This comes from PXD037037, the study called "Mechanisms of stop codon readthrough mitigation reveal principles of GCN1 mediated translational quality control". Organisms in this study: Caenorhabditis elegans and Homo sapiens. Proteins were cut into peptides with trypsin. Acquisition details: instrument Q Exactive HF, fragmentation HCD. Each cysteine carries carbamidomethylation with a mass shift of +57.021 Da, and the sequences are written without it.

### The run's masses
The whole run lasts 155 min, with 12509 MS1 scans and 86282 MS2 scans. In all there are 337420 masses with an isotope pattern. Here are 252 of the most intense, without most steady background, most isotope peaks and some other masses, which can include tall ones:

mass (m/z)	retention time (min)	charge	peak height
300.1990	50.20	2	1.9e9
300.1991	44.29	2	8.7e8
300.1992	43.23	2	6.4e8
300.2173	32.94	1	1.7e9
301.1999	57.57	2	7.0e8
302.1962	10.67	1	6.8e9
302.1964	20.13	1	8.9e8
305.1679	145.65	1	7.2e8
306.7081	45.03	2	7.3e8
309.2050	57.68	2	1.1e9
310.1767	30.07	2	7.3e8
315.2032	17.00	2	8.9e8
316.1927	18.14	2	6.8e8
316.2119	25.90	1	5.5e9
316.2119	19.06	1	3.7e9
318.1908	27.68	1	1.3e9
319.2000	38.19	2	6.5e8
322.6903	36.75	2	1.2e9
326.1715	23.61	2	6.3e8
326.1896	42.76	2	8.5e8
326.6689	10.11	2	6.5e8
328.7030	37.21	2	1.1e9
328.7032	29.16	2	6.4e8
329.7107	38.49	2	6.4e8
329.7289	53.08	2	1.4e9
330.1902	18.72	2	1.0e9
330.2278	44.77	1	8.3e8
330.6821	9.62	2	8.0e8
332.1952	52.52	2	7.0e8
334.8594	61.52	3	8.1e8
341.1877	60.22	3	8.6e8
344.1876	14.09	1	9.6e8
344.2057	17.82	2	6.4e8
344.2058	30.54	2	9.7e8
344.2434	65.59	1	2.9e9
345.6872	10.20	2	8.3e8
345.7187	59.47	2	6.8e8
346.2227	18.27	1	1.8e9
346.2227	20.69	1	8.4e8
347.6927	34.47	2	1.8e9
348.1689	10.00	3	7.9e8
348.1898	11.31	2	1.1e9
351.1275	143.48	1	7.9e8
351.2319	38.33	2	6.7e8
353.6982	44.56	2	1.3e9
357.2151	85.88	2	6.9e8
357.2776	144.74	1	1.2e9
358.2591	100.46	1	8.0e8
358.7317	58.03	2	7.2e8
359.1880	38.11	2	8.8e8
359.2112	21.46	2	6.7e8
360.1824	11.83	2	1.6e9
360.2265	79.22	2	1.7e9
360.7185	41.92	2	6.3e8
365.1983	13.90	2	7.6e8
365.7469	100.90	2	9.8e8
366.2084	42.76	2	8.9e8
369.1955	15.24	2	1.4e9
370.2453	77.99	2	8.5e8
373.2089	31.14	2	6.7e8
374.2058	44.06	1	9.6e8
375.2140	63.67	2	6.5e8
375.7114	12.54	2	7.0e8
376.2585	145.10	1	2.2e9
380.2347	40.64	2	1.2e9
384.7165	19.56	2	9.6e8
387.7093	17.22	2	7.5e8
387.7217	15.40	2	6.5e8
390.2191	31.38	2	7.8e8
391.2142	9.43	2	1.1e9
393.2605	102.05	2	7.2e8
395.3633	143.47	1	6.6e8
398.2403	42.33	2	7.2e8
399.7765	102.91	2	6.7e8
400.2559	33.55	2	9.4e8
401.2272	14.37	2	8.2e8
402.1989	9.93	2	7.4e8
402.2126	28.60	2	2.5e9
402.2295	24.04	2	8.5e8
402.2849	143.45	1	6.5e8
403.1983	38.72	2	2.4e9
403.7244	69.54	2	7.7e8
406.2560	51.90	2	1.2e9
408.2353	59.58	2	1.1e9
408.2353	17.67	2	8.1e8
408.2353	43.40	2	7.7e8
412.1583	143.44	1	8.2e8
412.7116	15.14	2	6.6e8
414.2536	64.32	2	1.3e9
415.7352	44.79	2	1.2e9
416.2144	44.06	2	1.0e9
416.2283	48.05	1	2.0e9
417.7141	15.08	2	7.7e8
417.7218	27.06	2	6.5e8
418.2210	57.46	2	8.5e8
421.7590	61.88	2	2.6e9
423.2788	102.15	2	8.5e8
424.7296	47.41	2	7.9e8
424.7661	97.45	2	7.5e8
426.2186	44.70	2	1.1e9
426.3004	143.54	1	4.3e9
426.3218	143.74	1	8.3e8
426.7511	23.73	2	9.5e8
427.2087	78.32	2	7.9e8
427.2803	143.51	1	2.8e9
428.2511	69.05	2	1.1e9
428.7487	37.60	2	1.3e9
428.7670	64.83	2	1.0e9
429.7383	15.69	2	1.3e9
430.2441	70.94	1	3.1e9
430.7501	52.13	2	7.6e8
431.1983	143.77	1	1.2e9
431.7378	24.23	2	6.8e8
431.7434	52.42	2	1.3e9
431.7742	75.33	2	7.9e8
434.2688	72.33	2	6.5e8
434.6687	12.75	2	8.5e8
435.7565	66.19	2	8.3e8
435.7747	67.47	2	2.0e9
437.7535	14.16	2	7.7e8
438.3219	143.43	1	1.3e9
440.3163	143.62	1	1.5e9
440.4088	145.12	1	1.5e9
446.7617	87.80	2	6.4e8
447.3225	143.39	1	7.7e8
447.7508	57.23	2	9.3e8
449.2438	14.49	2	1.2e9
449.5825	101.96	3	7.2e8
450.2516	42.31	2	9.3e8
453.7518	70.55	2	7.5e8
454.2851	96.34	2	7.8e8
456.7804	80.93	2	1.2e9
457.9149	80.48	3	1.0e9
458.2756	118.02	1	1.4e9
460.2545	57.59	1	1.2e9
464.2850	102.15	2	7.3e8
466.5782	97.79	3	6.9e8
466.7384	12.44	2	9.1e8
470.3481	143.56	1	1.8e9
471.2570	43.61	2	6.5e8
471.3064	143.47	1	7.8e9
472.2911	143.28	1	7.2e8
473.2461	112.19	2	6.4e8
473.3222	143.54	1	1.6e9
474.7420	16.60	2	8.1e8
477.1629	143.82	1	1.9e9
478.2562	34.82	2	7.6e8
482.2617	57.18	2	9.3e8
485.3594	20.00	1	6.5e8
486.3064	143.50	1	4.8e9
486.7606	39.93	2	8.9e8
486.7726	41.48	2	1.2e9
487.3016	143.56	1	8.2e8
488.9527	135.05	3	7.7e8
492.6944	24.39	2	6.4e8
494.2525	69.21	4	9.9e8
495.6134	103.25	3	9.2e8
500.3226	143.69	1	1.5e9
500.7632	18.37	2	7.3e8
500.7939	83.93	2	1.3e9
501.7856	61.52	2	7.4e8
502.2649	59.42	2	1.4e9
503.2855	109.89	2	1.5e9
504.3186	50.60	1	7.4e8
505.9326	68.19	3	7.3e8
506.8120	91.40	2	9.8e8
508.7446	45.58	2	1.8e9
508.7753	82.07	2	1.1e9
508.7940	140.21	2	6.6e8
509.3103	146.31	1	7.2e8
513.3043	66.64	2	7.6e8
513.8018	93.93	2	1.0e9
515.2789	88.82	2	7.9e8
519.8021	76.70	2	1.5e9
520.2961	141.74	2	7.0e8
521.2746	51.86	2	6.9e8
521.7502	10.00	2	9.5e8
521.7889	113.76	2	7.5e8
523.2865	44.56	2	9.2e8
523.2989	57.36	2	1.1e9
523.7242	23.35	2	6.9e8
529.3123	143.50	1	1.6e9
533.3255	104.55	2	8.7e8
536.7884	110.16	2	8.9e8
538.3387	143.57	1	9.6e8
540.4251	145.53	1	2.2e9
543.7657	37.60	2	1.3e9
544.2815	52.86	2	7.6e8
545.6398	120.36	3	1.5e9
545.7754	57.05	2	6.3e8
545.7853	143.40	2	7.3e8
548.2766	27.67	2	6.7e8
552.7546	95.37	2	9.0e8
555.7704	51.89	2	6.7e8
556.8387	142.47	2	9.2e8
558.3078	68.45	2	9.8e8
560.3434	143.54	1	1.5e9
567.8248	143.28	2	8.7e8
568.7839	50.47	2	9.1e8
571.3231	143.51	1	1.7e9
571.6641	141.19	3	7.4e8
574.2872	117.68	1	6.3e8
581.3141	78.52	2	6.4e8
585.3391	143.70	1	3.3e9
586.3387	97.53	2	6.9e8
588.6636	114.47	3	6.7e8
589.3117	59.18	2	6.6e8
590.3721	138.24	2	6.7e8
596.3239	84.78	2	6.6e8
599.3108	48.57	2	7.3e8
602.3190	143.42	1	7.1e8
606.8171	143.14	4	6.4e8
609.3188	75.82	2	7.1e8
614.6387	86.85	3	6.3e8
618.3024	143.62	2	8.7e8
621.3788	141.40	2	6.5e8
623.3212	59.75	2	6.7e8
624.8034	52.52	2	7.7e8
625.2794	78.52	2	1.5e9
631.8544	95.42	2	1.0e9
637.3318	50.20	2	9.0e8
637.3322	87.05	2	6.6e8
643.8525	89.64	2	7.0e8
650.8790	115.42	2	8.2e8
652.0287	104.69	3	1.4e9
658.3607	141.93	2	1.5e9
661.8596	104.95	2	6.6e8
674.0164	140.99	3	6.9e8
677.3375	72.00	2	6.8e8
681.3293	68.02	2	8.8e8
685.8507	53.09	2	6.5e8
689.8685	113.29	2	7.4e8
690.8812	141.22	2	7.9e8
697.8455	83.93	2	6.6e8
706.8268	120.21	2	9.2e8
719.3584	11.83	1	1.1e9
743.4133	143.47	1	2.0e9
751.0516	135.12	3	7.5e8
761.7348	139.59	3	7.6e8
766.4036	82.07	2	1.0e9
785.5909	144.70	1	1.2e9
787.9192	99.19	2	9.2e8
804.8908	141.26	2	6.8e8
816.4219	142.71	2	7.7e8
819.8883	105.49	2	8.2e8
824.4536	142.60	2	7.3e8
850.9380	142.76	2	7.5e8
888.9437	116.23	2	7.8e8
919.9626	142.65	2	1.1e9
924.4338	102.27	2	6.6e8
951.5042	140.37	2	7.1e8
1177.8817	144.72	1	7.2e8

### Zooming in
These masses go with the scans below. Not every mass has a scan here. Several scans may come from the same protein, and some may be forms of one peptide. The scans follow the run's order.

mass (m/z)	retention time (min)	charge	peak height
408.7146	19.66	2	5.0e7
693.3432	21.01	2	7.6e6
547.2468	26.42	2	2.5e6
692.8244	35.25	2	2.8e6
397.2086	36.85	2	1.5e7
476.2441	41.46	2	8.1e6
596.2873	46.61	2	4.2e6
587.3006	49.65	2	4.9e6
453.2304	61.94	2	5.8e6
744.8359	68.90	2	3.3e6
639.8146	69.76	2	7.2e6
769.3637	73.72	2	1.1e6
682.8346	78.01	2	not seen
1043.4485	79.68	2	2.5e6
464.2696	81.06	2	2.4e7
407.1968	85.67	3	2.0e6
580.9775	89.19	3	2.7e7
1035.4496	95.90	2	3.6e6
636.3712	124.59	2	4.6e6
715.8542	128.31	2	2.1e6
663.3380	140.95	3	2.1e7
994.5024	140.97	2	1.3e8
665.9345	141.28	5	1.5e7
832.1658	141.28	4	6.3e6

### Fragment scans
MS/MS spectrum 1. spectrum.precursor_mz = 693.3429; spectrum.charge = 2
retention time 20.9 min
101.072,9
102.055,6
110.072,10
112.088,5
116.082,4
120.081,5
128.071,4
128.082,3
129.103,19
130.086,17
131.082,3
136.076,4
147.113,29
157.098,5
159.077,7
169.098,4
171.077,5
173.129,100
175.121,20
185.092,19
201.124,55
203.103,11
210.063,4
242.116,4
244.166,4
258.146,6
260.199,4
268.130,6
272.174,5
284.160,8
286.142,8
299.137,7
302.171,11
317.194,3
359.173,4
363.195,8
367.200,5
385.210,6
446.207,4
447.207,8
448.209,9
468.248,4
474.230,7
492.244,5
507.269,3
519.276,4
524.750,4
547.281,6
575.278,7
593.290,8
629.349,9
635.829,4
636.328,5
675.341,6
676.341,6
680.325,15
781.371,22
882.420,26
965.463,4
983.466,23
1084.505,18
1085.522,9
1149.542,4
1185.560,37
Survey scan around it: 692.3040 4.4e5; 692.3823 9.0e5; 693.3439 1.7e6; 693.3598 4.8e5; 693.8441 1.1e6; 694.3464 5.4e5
Fragment matches: 175.121 [y1], 363.195 [y3], 492.244 [y4], 593.290 [y5], 680.325 [y6], 781.371 [y7], 882.420 [y8], 983.466 [y9], 1084.505 [y10], 1185.560 [y11], 201.124 [b2], 302.171 [b3], 474.230 [y4-H2O], 575.278 [y5-H2O], 965.463 [y9-H2O], 284.160 [b3-H2O], 385.210 [b4-H2O], 173.129 [a2], 185.092 [TT-H2O internal], 203.103 [TT internal], 102.055 [Imm-E], 112.088 [Imm-R-NH3]
Best match: TVTTTTTSTETSR
Posterior probability: 99%
Protein: Uncharacterized protein (C10B5.3, O16319)

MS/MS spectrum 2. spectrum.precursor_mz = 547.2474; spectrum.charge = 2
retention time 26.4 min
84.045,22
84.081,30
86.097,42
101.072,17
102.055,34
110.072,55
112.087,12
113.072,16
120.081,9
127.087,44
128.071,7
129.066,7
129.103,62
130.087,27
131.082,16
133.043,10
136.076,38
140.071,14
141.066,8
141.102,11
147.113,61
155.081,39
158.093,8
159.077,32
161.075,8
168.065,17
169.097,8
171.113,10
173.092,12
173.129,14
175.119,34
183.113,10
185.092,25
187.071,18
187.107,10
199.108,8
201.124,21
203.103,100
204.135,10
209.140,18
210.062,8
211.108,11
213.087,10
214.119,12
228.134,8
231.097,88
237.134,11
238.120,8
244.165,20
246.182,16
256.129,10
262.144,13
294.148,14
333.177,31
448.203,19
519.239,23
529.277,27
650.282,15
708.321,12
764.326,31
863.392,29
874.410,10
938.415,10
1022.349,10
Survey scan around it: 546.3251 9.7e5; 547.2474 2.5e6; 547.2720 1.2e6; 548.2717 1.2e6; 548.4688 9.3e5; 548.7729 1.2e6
Fragment matches: 147.113 [y1], 333.177 [y3], 448.203 [y4], 519.239 [y5], 650.282 [y6], 764.326 [y7], 863.392 [y8], 231.097 [b2], 129.103 [y1-H2O], 130.087 [y1-NH3], 213.087 [b2-H2O], 203.103 [a2], 84.045 [Imm-E-H2O], 84.081 [Imm-K-NH3], 102.055 [Imm-E]
Best match: TEVNMADGEK
Posterior probability: 99%
Protein: Lysozyme-like protein 2 (lys-2, O62416)

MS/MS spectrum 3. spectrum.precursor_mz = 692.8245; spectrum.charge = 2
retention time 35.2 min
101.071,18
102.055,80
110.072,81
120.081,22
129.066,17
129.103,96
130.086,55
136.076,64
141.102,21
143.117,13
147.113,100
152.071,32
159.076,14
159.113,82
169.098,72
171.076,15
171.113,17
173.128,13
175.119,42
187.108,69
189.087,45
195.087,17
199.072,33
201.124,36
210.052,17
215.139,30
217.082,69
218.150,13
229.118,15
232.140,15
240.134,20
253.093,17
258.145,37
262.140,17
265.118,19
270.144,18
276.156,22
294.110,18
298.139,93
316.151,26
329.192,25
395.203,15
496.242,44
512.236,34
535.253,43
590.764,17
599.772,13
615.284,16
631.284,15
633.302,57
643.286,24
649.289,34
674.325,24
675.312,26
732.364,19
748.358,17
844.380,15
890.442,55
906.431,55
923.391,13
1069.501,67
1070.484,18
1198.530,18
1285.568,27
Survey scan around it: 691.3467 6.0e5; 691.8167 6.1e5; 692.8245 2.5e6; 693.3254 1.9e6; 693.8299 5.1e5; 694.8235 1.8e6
Fragment matches: 147.113 [y1], 276.156 [y2], 496.242 [y4], 649.289 [y5], 748.358 [y6], 906.431 [y8], 1069.501 [y9], 535.253 [y9++], 1198.530 [y10], 599.772 [y10++], 1285.568 [y11], 643.286 [y11++], 187.108 [b2], 316.151 [b3], 129.103 [y1-H2O], 130.086 [y1-NH3], 258.145 [y2-H2O], 631.284 [y5-H2O], 590.764 [y10-H2O++], 169.098 [b2-H2O], 298.139 [b3-H2O], 159.113 [a2], 159.076 [GT internal], 173.128 [TV-CO internal], 189.087 [SE-CO internal], 199.072 [SE-H2O internal], 201.124 [TV internal], 217.082 [SE internal], 102.055 [Imm-E], 110.072 [Imm-H], 136.076 [Imm-Y]
Best match: VSEYGTVH(ox)GYEK
Posterior probability: 60%
Protein: Cathepsin Z-1 (cpz-1, G5EGP8), if the peptide is right

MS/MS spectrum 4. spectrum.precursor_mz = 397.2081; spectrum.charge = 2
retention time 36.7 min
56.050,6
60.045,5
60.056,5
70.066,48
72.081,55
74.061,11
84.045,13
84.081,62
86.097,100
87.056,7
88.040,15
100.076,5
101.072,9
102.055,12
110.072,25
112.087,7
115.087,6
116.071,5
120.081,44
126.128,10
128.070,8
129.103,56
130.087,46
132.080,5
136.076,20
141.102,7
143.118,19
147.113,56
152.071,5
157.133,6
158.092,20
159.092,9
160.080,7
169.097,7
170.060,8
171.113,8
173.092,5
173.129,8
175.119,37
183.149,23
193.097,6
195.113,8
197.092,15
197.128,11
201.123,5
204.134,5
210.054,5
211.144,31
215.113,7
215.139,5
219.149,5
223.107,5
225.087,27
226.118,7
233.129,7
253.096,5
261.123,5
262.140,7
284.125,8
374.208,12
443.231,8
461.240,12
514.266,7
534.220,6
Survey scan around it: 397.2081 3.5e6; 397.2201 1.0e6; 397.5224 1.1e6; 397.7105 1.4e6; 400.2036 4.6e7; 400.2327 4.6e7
Fragment matches: 147.113 [y1], 262.140 [y2], 201.123 [b2], 461.240 [b4], 129.103 [y1-H2O], 130.087 [y1-NH3], 443.231 [b4-H2O], 514.266 [b5-H2O], 60.045 [a1], 173.129 [a2], 374.208 [LPY internal], 70.066 [Imm-P], 84.081 [Imm-K-NH3], 86.097 [Imm-L/I], 88.040 [Imm-D], 136.076 [Imm-Y]
Best match: SLPYADK
Posterior probability: 70%
Protein: Nuclear hormone receptor family member nhr-47 (nhr-47, Q17370), if the peptide is right

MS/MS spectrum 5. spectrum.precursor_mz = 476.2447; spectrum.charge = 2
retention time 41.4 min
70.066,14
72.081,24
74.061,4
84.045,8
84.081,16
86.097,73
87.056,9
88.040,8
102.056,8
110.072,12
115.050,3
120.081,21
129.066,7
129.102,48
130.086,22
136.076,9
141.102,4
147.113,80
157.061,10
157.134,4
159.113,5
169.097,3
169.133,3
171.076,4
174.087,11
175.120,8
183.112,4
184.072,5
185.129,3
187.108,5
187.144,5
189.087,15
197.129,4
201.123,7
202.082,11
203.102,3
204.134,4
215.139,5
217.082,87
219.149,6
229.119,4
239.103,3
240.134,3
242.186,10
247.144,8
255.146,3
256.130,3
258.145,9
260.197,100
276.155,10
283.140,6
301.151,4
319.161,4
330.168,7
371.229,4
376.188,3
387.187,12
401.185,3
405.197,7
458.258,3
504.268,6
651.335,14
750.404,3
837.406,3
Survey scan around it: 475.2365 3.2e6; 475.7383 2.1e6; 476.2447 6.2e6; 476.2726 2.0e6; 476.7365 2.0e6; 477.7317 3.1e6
Fragment matches: 147.113 [y1], 276.155 [y2], 405.197 [y3], 504.268 [y4], 651.335 [y5], 750.404 [y6], 202.082 [b2], 301.151 [b3], 129.102 [y1-H2O], 130.086 [y1-NH3], 258.145 [y2-H2O], 387.187 [y3-H2O], 184.072 [b2-H2O], 283.140 [b3-H2O], 87.056 [a1], 174.087 [a2], 376.188 [FVE internal], 72.081 [Imm-V], 84.045 [Imm-E-H2O], 84.081 [Imm-K-NH3], 102.056 [Imm-E], 120.081 [Imm-F]
Best match: NSVFVEEK
Posterior probability: 99%
Protein: Uncharacterized protein (C10B5.3, O16319)

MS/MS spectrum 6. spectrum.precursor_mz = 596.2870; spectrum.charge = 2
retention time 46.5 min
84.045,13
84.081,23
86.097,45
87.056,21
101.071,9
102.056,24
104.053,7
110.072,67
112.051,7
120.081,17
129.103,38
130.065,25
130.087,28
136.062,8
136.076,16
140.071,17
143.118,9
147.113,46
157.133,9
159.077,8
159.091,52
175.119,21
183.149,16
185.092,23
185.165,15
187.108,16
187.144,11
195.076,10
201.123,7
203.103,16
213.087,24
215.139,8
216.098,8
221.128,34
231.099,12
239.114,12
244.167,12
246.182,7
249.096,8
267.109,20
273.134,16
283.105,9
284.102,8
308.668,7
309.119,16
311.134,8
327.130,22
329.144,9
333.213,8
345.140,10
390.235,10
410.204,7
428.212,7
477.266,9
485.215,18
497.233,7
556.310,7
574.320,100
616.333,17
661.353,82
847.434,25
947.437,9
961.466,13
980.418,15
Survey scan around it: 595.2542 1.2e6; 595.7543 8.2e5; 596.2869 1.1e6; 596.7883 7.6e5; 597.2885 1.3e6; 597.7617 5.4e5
Fragment matches: 147.113 [y1], 246.182 [y2], 333.213 [y3], 390.235 [y4], 477.266 [y5], 574.320 [y6], 661.353 [y7], 847.434 [y8], 961.466 [y9], 231.099 [b2], 345.140 [b3], 129.103 [y1-H2O], 130.087 [y1-NH3], 556.310 [y6-H2O], 213.087 [b2-H2O], 327.130 [b3-H2O], 102.056 [a1], 203.103 [a2], 185.092 [SP internal], 187.108 [SV internal], 216.098 [TN internal], 329.144 [SPSG internal], 428.212 [PSGSV internal], 485.215 [NWSP internal], 84.045 [Imm-E-H2O], 84.081 [Imm-K-NH3], 87.056 [Imm-N], 159.091 [Imm-W]
Best match: ETNWSPSGSVK
Posterior probability: 99%
Protein: NAD(P)-binding domain-containing protein (rml-5, Q95XM5)

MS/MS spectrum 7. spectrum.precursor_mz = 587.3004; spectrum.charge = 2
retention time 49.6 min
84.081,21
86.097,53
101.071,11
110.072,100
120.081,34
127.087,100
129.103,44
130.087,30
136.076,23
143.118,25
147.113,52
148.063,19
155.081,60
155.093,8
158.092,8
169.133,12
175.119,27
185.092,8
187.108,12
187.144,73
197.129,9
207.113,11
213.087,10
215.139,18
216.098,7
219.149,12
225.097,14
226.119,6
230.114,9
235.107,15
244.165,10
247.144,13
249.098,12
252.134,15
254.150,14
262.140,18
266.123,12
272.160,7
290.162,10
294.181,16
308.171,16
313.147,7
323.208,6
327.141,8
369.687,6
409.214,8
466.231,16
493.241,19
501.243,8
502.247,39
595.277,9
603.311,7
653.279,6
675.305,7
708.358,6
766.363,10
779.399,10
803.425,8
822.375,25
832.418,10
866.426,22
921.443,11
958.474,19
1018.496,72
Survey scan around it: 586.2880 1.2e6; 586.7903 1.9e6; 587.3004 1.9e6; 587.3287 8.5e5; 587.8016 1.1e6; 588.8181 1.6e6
Fragment matches: 147.113 [y1], 262.140 [y2], 409.214 [y3], 466.231 [y4], 595.277 [y5], 779.399 [y7], 866.426 [y8], 502.247 [y9++], 308.171 [b3], 290.162 [b6++], 708.358 [b7], 129.103 [y1-H2O], 130.087 [y1-NH3], 493.241 [y9-H2O++], 143.118 [a2], 254.150 [SAL-H2O internal], 272.160 [SAL internal], 84.081 [Imm-K-NH3], 86.097 [Imm-L/I], 110.072 [Imm-H], 120.081 [Imm-F]
Best match: AVHSALEGFDK
Posterior probability: 99%
Protein: Succinate-semialdehyde dehydrogenase, mitochondrial (alh-7, O02266)

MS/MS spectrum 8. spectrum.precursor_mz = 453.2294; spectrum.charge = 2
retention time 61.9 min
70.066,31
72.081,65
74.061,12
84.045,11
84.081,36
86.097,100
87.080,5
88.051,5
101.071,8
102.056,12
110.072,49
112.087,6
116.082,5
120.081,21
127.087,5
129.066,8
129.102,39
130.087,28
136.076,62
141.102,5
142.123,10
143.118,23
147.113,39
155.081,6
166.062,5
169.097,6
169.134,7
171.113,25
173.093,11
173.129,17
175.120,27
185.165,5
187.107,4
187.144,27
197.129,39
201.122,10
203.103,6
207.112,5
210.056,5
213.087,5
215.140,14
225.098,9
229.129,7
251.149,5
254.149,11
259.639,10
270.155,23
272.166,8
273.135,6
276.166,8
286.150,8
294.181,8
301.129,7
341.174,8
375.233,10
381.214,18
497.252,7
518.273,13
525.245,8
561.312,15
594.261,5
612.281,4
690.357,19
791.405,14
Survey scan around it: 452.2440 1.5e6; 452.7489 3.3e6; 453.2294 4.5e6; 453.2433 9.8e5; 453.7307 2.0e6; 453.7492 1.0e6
Fragment matches: 147.113 [y1], 294.181 [y2], 381.214 [y3], 518.273 [y4], 259.639 [y4++], 341.174 [y5++], 525.245 [b4], 612.281 [b5], 129.102 [y1-H2O], 130.087 [y1-NH3], 207.112 [b2-H2O], 594.261 [b5-H2O], 84.045 [a1], 197.129 [a2], 497.252 [a4], 225.098 [HS internal], 273.135 [YH-CO internal], 301.129 [YH internal], 84.081 [Imm-K-NH3], 86.097 [Imm-L/I], 101.071 [Imm-Q], 110.072 [Imm-H], 120.081 [Imm-F], 136.076 [Imm-Y]
Best match: (pyro)-QIYHSFK
Posterior probability: 99%
Protein: Fibrinogen C-terminal domain-containing protein (CELE_Y43C5A.2, Q9XXE9)

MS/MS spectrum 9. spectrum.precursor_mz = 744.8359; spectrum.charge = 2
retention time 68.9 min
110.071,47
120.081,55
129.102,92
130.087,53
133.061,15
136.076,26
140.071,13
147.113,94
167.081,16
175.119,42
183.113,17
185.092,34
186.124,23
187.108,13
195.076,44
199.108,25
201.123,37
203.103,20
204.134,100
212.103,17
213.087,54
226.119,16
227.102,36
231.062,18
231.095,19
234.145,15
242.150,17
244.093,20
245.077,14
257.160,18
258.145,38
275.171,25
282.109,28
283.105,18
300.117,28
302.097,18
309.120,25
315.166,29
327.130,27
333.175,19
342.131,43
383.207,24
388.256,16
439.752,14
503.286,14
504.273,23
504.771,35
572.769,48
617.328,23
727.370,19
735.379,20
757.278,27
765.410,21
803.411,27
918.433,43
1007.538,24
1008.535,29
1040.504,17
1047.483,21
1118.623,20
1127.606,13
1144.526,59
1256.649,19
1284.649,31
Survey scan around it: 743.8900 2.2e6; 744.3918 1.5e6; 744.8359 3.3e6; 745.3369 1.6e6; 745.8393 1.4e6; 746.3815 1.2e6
Fragment matches: 147.113 [y1], 275.171 [y2], 388.256 [y3], 503.286 [y4], 617.328 [y5], 803.411 [y6], 918.433 [y7], 1047.483 [y8], 1144.526 [y9], 572.769 [y9++], 231.095 [b2], 129.102 [y1-H2O], 130.087 [y1-NH3], 257.160 [y2-H2O], 258.145 [y2-NH3], 213.087 [b2-H2O], 327.130 [b3-H2O], 203.103 [a2], 342.131 [PED internal], 757.278 [PEDWND internal]
Best match: ETNPEDWNDIQK
Posterior probability: 99%
Protein: Pyridoxal-dependent decarboxylase domain-containing protein 1 (C14H10.3, B1Q254)

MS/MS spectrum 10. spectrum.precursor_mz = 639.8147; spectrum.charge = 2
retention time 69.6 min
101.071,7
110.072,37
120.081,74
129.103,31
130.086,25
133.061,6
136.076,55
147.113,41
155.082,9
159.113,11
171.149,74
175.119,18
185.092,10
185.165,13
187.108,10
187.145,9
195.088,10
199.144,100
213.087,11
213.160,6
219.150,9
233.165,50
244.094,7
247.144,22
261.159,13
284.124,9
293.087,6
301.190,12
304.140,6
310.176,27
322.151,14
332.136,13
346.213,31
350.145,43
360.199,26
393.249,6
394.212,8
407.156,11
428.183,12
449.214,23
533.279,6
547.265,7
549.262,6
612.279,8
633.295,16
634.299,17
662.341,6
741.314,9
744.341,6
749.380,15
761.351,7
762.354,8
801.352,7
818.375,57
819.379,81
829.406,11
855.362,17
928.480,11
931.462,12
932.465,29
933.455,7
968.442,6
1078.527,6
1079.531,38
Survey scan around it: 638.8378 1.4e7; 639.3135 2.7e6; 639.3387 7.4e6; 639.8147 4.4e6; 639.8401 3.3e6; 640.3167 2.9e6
Fragment matches: 175.119 [y1], 549.262 [y5], 662.341 [y6], 749.380 [y7], 187.108 [b2], 284.124 [b3-H2O], 159.113 [a2]
Best match: VSDDLSISDATR
Posterior probability: 90%
Protein: NAD(P)-binding domain-containing protein (rml-5, Q95XM5)

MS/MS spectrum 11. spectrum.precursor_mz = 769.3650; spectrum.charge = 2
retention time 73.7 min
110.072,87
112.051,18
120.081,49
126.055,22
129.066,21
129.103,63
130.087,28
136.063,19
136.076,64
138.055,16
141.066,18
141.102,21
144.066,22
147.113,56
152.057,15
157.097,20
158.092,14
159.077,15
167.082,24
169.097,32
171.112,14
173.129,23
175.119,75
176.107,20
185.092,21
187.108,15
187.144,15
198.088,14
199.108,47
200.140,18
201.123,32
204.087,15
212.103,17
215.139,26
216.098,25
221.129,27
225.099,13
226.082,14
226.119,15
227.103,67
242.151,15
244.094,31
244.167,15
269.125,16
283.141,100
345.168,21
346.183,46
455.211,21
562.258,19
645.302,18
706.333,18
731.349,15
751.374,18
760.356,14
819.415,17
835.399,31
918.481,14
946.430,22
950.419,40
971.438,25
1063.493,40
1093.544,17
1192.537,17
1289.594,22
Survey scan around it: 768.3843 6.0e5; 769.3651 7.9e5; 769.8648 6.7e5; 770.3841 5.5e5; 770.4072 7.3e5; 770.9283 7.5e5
Fragment matches: 175.119 [y1], 562.258 [y5], 835.399 [y8], 950.419 [y9], 1063.493 [y10], 1289.594 [y12], 645.302 [y12++], 1192.537 [b11], 158.092 [y1-NH3], 221.129 [a2], 760.356 [p-H2O++], 455.211 [PELD internal], 120.081 [Imm-F]
Best match: FTPELDTTATN(deam)GNR
Posterior probability: 98%
Protein: REST corepressor rcor-1 (rcor-1, Q95Y41)

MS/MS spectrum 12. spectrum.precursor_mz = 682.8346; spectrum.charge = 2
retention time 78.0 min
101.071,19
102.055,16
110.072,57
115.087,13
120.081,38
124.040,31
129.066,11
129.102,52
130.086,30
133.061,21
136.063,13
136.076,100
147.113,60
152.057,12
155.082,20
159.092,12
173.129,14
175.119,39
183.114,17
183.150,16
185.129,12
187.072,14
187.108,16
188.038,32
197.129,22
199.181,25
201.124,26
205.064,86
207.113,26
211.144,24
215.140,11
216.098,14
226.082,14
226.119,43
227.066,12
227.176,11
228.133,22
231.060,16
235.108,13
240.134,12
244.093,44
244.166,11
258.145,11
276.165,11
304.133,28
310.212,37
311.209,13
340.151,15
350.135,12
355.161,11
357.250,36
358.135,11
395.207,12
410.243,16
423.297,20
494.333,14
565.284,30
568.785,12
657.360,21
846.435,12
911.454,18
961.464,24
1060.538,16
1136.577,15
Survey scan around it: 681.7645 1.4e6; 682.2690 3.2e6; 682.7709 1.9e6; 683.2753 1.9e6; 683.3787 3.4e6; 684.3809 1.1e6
Fragment matches: 147.113 [y1], 357.250 [y3], 846.435 [y8], 961.464 [y9], 1060.538 [y10], 205.064 [b2], 304.133 [b3], 129.102 [y1-H2O], 130.086 [y1-NH3], 240.134 [b3-CH4SO], 102.055 [Imm-E]
Best match: GM(ox)VVDAMTGEPIK at M+1
Posterior probability: 99%
Protein: Carboxypeptidase E (egl-21, O17754)

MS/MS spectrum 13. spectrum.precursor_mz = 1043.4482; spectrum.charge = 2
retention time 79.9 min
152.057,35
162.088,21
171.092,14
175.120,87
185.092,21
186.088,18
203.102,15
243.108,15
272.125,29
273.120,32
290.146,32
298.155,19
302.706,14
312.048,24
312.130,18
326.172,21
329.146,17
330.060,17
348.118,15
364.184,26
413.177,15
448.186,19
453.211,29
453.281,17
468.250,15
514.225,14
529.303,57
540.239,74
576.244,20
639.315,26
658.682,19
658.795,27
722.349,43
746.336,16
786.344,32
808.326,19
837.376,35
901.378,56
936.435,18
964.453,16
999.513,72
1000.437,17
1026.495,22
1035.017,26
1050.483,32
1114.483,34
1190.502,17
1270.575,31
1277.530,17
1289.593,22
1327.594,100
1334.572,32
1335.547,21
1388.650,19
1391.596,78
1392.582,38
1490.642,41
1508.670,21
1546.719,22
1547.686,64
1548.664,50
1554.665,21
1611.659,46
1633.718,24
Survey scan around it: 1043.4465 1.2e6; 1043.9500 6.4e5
Fragment matches: 175.120 [y1], 290.146 [y2], 453.211 [y3], 540.239 [y4], 639.315 [y5], 786.344 [y6], 901.378 [y7], 1000.437 [y8], 1114.483 [y9], 1277.530 [y10], 1334.572 [y11], 1391.596 [y12], 1554.665 [y13], 1611.659 [y14], 203.102 [b2], 273.120 [y2-NH3], 722.349 [y6-CH4SO], 837.376 [y7-CH4SO], 936.435 [y8-CH4SO], 1050.483 [y9-CH4SO], 1270.575 [y11-CH4SO], 658.795 [y11-H2O++], 1327.594 [y12-CH4SO], 185.092 [b2-H2O], 272.125 [b3-H2O], 329.146 [b4-H2O], 514.225 [b6-H2O], 243.108 [GQG internal]
Best match: TTSGQGYGGYNVDM(ox)VSYDR
Posterior probability: 99%
Protein: Fibrinogen C-terminal domain-containing protein (CELE_Y43C5A.2, Q9XXE9)

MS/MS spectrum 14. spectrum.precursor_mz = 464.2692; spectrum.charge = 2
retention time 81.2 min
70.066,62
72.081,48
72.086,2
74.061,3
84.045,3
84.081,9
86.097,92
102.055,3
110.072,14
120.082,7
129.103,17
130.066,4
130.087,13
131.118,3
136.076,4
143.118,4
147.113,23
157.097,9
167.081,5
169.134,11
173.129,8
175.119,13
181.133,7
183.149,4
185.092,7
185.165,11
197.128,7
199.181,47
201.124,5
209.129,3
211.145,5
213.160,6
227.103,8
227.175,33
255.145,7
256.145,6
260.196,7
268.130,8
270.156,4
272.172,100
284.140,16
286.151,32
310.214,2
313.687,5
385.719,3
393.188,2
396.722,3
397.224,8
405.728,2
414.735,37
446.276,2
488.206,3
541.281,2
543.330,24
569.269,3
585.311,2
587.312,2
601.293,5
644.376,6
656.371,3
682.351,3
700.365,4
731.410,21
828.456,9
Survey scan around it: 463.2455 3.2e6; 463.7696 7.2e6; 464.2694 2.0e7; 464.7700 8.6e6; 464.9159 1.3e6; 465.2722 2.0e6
Fragment matches: 147.113 [y1], 260.196 [y2], 446.276 [y3], 543.330 [y4], 272.172 [y4++], 644.376 [y5], 731.410 [y6], 828.456 [y7], 414.735 [y7++], 197.128 [b2], 129.103 [y1-H2O], 130.087 [y1-NH3], 313.687 [y5-H2O++], 405.728 [y7-H2O++], 169.134 [a2], 157.097 [PS-CO internal], 167.081 [PS-H2O internal], 185.092 [PS internal], 256.145 [PW-CO internal], 284.140 [PW internal], 397.224 [PWI internal], 569.269 [PSTPW internal], 70.066 [Imm-P], 72.081 [Imm-V], 74.061 [Imm-T], 84.081 [Imm-K-NH3], 86.097 [Imm-L/I]
Best match: VPSTPWIK
Posterior probability: 99%
Protein: Uncharacterized transporter slc-17.2 (C38C10.2, Q03567)

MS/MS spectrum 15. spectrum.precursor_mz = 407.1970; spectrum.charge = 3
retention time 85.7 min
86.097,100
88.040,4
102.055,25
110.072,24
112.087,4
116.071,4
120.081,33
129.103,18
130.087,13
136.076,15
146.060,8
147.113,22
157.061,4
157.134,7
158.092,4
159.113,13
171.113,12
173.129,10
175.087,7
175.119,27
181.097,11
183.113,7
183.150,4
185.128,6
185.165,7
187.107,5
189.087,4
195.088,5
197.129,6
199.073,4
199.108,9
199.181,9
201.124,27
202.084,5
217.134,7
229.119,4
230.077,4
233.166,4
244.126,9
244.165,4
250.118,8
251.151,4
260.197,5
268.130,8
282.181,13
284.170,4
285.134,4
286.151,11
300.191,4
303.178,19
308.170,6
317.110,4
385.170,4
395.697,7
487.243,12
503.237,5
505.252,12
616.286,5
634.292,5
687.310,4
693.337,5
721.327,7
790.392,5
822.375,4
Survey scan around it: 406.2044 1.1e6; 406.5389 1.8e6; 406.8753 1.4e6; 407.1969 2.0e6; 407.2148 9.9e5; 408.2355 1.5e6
Fragment matches: 147.113 [y1], 284.170 [y2], 693.337 [y5], 790.392 [y6], 395.697 [y6++], 202.084 [b2], 317.110 [b3], 129.103 [y1-H2O], 130.087 [y1-NH3], 86.097 [Imm-L/I], 88.040 [Imm-D], 110.072 [Imm-H], 120.081 [Imm-F]
Best match: SNDIPFDFHK
Posterior probability: 99%
Protein: Uncharacterized protein (CELE_R05D7.7, B0M0N7)

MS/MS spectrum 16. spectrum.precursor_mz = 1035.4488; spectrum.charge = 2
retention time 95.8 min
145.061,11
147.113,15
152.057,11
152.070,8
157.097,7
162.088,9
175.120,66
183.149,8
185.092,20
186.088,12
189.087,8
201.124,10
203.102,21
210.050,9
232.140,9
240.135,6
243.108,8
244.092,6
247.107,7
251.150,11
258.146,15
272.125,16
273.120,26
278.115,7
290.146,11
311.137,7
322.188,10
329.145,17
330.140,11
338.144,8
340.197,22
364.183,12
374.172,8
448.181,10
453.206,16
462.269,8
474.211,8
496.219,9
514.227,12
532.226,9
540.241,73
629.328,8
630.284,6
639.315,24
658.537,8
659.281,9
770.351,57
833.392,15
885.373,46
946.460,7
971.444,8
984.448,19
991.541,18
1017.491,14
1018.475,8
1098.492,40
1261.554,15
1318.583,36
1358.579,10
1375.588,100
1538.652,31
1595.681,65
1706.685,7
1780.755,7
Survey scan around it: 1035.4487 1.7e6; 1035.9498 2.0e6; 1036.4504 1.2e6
Against scan 13, this peptide measures about 16.00 Da lighter. The peaks in common include scan 13's b2, y1, y2, y3, y4 and y5. Moved by the same mass: that scan's y6 to 770.351, y7 to 885.373, y8 to 984.448, y9 to 1098.492, y10 to 1261.554.
Fragment matches: 175.120 [y1], 290.146 [y2], 453.206 [y3], 540.241 [y4], 639.315 [y5], 770.351 [y6], 885.373 [y7], 984.448 [y8], 1098.492 [y9], 1261.554 [y10], 1318.583 [y11], 1375.588 [y12], 1538.652 [y13], 1595.681 [y14], 203.102 [b2], 532.226 [b6], 1780.755 [b17], 273.120 [y2-NH3], 1358.579 [y12-NH3], 1706.685 [y15-NH3], 185.092 [b2-H2O], 272.125 [b3-H2O], 329.145 [b4-H2O], 514.227 [b6-H2O], 145.061 [SG internal], 186.088 [GQ internal], 189.087 [TS internal], 243.108 [GQG internal], 278.115 [YN internal], 330.140 [SGQG internal]
Best match: TTSGQGYGGYNVDMVSYDR
Posterior probability: 99%
Protein: Fibrinogen C-terminal domain-containing protein (CELE_Y43C5A.2, Q9XXE9)

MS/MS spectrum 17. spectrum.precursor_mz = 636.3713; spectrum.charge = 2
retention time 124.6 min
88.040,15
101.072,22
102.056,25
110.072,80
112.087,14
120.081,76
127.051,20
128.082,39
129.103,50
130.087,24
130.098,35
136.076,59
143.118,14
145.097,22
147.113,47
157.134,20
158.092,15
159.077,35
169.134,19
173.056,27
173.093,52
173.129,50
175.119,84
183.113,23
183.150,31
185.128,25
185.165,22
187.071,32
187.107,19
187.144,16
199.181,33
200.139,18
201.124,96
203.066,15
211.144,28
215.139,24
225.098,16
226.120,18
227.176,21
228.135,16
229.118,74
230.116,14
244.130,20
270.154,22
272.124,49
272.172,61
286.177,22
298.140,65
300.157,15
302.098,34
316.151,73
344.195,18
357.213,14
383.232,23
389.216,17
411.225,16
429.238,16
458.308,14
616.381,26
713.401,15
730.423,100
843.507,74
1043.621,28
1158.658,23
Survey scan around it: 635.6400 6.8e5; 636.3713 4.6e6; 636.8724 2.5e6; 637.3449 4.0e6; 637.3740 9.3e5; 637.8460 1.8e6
Fragment matches: 175.119 [y1], 458.308 [y4], 616.381 [y6], 730.423 [y7], 843.507 [y8], 1043.621 [y10], 1158.658 [y11], 229.118 [b2], 316.151 [b3], 429.238 [b4], 158.092 [y1-NH3], 713.401 [y7-NH3], 298.140 [b3-H2O], 411.225 [b4-H2O], 201.124 [a2], 88.040 [Imm-D], 112.087 [Imm-R-NH3]
Best match: IDSLINSAGILR
Posterior probability: 99%
Protein: DeHydrogenases, Short chain (CELE_Y47G6A.21, Q9BL81)

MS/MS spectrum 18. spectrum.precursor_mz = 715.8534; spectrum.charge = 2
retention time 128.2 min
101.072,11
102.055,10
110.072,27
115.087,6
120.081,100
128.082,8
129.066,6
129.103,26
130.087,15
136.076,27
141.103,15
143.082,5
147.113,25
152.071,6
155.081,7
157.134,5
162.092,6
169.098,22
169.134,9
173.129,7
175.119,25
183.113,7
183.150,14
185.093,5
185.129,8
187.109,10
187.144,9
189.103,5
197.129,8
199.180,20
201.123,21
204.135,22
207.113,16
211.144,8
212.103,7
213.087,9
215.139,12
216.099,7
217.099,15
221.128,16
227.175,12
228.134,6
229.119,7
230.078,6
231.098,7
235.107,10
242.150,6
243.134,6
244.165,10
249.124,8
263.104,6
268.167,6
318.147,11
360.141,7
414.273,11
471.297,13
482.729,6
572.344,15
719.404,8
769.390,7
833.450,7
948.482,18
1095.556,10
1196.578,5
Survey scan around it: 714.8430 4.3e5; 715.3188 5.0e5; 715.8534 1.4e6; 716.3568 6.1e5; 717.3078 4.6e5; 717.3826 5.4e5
Fragment matches: 147.113 [y1], 204.135 [y2], 414.273 [y4], 471.297 [y5], 572.344 [y6], 719.404 [y7], 833.450 [y8], 948.482 [y9], 1095.556 [y10], 1196.578 [y11], 235.107 [b2], 129.103 [y1-H2O], 130.087 [y1-NH3], 187.109 [y2-NH3], 217.099 [b2-H2O], 318.147 [b3-H2O], 207.113 [a2], 268.167 [GPL internal], 120.081 [Imm-F]
Best match: FSTFDNFTGPLGK
Posterior probability: 99%
Protein: Fibrinogen C-terminal domain-containing protein (CELE_Y43C5A.2, Q9XXE9)

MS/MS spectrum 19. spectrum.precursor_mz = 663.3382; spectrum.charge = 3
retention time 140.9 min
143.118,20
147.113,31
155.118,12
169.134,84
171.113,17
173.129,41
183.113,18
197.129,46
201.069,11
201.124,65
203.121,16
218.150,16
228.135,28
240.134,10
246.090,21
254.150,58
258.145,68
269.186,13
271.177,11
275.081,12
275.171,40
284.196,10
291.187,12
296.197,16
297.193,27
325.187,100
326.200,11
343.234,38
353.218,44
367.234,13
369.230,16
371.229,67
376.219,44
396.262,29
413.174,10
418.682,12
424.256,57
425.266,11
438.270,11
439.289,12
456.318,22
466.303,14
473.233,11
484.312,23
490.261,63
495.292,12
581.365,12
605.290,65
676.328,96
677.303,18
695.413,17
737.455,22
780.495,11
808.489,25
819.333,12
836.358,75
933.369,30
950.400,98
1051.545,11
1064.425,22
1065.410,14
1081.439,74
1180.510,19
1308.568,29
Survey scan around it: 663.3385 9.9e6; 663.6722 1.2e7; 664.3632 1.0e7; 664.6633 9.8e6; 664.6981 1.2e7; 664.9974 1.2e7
Fragment matches: 147.113 [y1], 218.150 [y2], 275.171 [y3], 376.219 [y4], 490.261 [y5], 605.290 [y6], 676.328 [y7], 836.358 [y8], 418.682 [y8++], 950.400 [y9], 1081.439 [y10], 1180.510 [y11], 1308.568 [y13], 201.124 [b2], 371.229 [b4], 484.312 [b5], 581.365 [b6], 737.455 [b8], 808.489 [b9], 258.145 [y3-NH3], 473.233 [y5-NH3], 819.333 [y8-NH3], 933.369 [y9-NH3], 183.113 [b2-H2O], 296.197 [b3-H2O], 353.218 [b4-H2O], 466.303 [b5-H2O], 173.129 [a2], 343.234 [a4], 456.318 [a5], 780.495 [a9], 143.118 [LG-CO internal], 169.134 [PV-CO internal], 171.113 [LG internal], 197.129 [PV internal], 228.135 [VGA internal], 246.090 [MN internal], 254.150 [PVG internal], 275.081 [NC internal], 284.196 [LGL internal], 325.187 [PVGA internal], 367.234 [GLPV internal], 424.256 [PVGAV internal]
Best match: ISLGLPVGAVMNCADNTGAK
Posterior probability: 99%
Protein: Large ribosomal subunit protein uL14 (rpl-23, P48158)

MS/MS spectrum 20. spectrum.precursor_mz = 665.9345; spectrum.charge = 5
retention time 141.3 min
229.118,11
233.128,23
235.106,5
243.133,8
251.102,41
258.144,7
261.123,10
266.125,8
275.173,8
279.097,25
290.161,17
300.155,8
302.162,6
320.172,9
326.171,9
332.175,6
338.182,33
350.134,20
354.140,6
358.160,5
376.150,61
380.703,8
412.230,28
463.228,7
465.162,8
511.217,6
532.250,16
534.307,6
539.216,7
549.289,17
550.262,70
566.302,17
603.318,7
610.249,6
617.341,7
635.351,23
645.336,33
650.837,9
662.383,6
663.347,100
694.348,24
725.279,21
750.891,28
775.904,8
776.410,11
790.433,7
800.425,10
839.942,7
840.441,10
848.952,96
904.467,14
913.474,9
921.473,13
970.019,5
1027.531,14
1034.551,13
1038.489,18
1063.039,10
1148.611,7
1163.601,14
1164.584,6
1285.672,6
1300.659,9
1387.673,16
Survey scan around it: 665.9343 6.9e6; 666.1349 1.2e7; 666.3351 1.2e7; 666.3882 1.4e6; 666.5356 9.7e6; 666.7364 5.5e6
Fragment matches: 275.173 [y2], 412.230 [y3], 549.289 [y4], 790.433 [y6], 921.473 [y7], 1034.551 [y8], 1163.601 [y9], 1300.659 [y10], 650.837 [y10++], 694.348 [y11++], 750.891 [y12++], 800.425 [y13++], 848.952 [y14++], 566.302 [y14+++], 913.474 [y15++], 970.019 [y16++], 1027.531 [y17++], 1063.039 [y18++], 338.182 [b3], 550.262 [b5], 663.347 [b6], 332.175 [b6++], 380.703 [b7++], 1038.489 [b9], 258.144 [y2-NH3], 839.942 [y14-H2O++], 840.441 [y14-NH3++], 904.467 [y15-H2O++], 320.172 [b3-H2O], 532.250 [b5-H2O], 645.336 [b6-H2O], 635.351 [a6], 229.118 [DL internal], 233.128 [PY-CO internal], 235.106 [YA internal], 243.133 [LE internal], 251.102 [YD-CO internal], 261.123 [PY internal], 266.125 [HQ internal], 279.097 [YD internal], 300.155 [ADL internal], 326.171 [LPD internal], 350.134 [DYA internal], 354.140 [SHE internal], 358.160 [DLE internal], 376.150 [PYD internal], 465.162 [DYAD internal], 534.307 [PVISH internal], 539.216 [PYDY internal], 610.249 [PYDYA internal], 725.279 [PYDYAD internal]
Best match: HSLPDLPYDYADLEPVISHEIMQLHHQK
Posterior probability: 99%
Protein: Superoxide dismutase [Mn] 1, mitochondrial (sod-2, P31161)

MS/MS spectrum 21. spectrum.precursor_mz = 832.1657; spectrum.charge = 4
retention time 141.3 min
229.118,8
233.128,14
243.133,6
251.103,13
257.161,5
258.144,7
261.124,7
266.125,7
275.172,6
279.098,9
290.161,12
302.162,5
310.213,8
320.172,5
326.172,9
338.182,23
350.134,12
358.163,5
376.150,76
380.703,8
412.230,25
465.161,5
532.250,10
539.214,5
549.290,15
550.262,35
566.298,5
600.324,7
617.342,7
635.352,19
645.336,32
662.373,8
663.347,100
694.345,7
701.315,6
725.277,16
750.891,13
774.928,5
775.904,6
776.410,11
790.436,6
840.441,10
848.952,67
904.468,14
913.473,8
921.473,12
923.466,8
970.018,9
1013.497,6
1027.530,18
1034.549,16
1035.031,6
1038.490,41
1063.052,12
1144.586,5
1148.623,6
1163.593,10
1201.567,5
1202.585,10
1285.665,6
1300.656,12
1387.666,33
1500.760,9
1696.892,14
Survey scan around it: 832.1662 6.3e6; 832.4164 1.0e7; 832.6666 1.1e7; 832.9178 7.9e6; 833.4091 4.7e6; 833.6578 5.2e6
The same neutral mass as scan 20, in a different charge state and at about the same time. Shared peaks include scan 20's y11++, y12++, y14++, y14+++, y15++, y16++, y17++ and y18++.
Fragment matches: 275.172 [y2], 412.230 [y3], 549.290 [y4], 662.373 [y5], 790.436 [y6], 921.473 [y7], 1034.549 [y8], 1163.593 [y9], 1300.656 [y10], 694.345 [y11++], 1500.760 [y12], 750.891 [y12++], 1696.892 [y14], 848.952 [y14++], 566.298 [y14+++], 913.473 [y15++], 970.018 [y16++], 1027.530 [y17++], 1063.052 [y18++], 1144.586 [y19++], 338.182 [b3], 550.262 [b5], 663.347 [b6], 380.703 [b7++], 923.466 [b8], 1038.490 [b9], 1013.497 [b18++], 257.161 [y2-H2O], 258.144 [y2-NH3], 840.441 [y14-NH3++], 904.468 [y15-H2O++], 320.172 [b3-H2O], 532.250 [b5-H2O], 645.336 [b6-H2O], 635.352 [a6], 229.118 [DL internal], 233.128 [PY-CO internal], 243.133 [LE internal], 251.103 [YD-CO internal], 261.124 [PY internal], 266.125 [HQ internal], 279.098 [YD internal], 310.213 [PVI internal], 326.172 [LPD internal], 350.134 [DYA internal], 358.163 [DLE internal], 376.150 [PYD internal], 465.161 [DYAD internal], 539.214 [PYDY internal], 701.315 [PDLPYD internal], 725.277 [PYDYAD internal]
Best match: HSLPDLPYDYADLEPVISHEIMQLHHQK
Posterior probability: 99%
Protein: Superoxide dismutase [Mn] 1, mitochondrial (sod-2, P31161)

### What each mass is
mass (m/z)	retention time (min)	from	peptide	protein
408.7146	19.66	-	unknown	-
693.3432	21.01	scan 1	TVTTTTTSTETSR	C10B5.3
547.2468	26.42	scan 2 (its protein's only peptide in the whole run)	TEVNMADGEK	lys-2 (rests on one peptide)
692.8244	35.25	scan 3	VSEYGTVH(ox)GYEK (uncertain)	cpz-1, if the peptide is right
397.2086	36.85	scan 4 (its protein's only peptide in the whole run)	SLPYADK (uncertain)	nhr-47, if the peptide is right (rests on one peptide)
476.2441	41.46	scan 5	NSVFVEEK	C10B5.3
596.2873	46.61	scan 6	ETNWSPSGSVK	rml-5
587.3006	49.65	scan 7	AVHSALEGFDK	alh-7
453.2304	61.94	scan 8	(pyro)-QIYHSFK	Fibrinogen C-terminal domain-containing protein (Q9XXE9)
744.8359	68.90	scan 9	ETNPEDWNDIQK	C14H10.3
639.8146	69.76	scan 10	VSDDLSISDATR	rml-5
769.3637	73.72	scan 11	FTPELDTTATN(deam)GNR	rcor-1
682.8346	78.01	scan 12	GM(ox)VVDAMTGEPIK at M+1	egl-21
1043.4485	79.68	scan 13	TTSGQGYGGYNVDM(ox)VSYDR	Fibrinogen C-terminal domain-containing protein (Q9XXE9)
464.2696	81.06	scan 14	VPSTPWIK	C38C10.2
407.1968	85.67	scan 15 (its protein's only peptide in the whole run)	SNDIPFDFHK	Uncharacterized protein (B0M0N7) (rests on one peptide)
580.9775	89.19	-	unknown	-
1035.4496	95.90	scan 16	TTSGQGYGGYNVDMVSYDR	Fibrinogen C-terminal domain-containing protein (Q9XXE9)
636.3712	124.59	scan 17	IDSLINSAGILR	DeHydrogenases, Short chain (Q9BL81)
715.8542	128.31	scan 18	FSTFDNFTGPLGK	Fibrinogen C-terminal domain-containing protein (Q9XXE9)
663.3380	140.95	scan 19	ISLGLPVGAVMNCADNTGAK	rpl-23
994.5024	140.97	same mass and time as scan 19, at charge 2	ISLGLPVGAVMNCADNTGAK	rpl-23
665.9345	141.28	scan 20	HSLPDLPYDYADLEPVISHEIMQLHHQK	sod-2
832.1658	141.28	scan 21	HSLPDLPYDYADLEPVISHEIMQLHHQK	sod-2

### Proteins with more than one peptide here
- Scans 1 and 5: 2 peptides of Uncharacterized protein (C10B5.3, O16319). These scans cover residues 98-105 and 111-123 of its 148 residues.
- Scans 6 and 10: 2 peptides of NAD(P)-binding domain-containing protein (rml-5, Q95XM5). These scans cover residues 166-177 and 208-218 of its 383 residues.
- Scans 8, 13, 16 and 18: 3 peptides of Fibrinogen C-terminal domain-containing protein (CELE_Y43C5A.2, Q9XXE9). These scans cover residues 298-304, 338-350 and 412-430 of its 452 residues.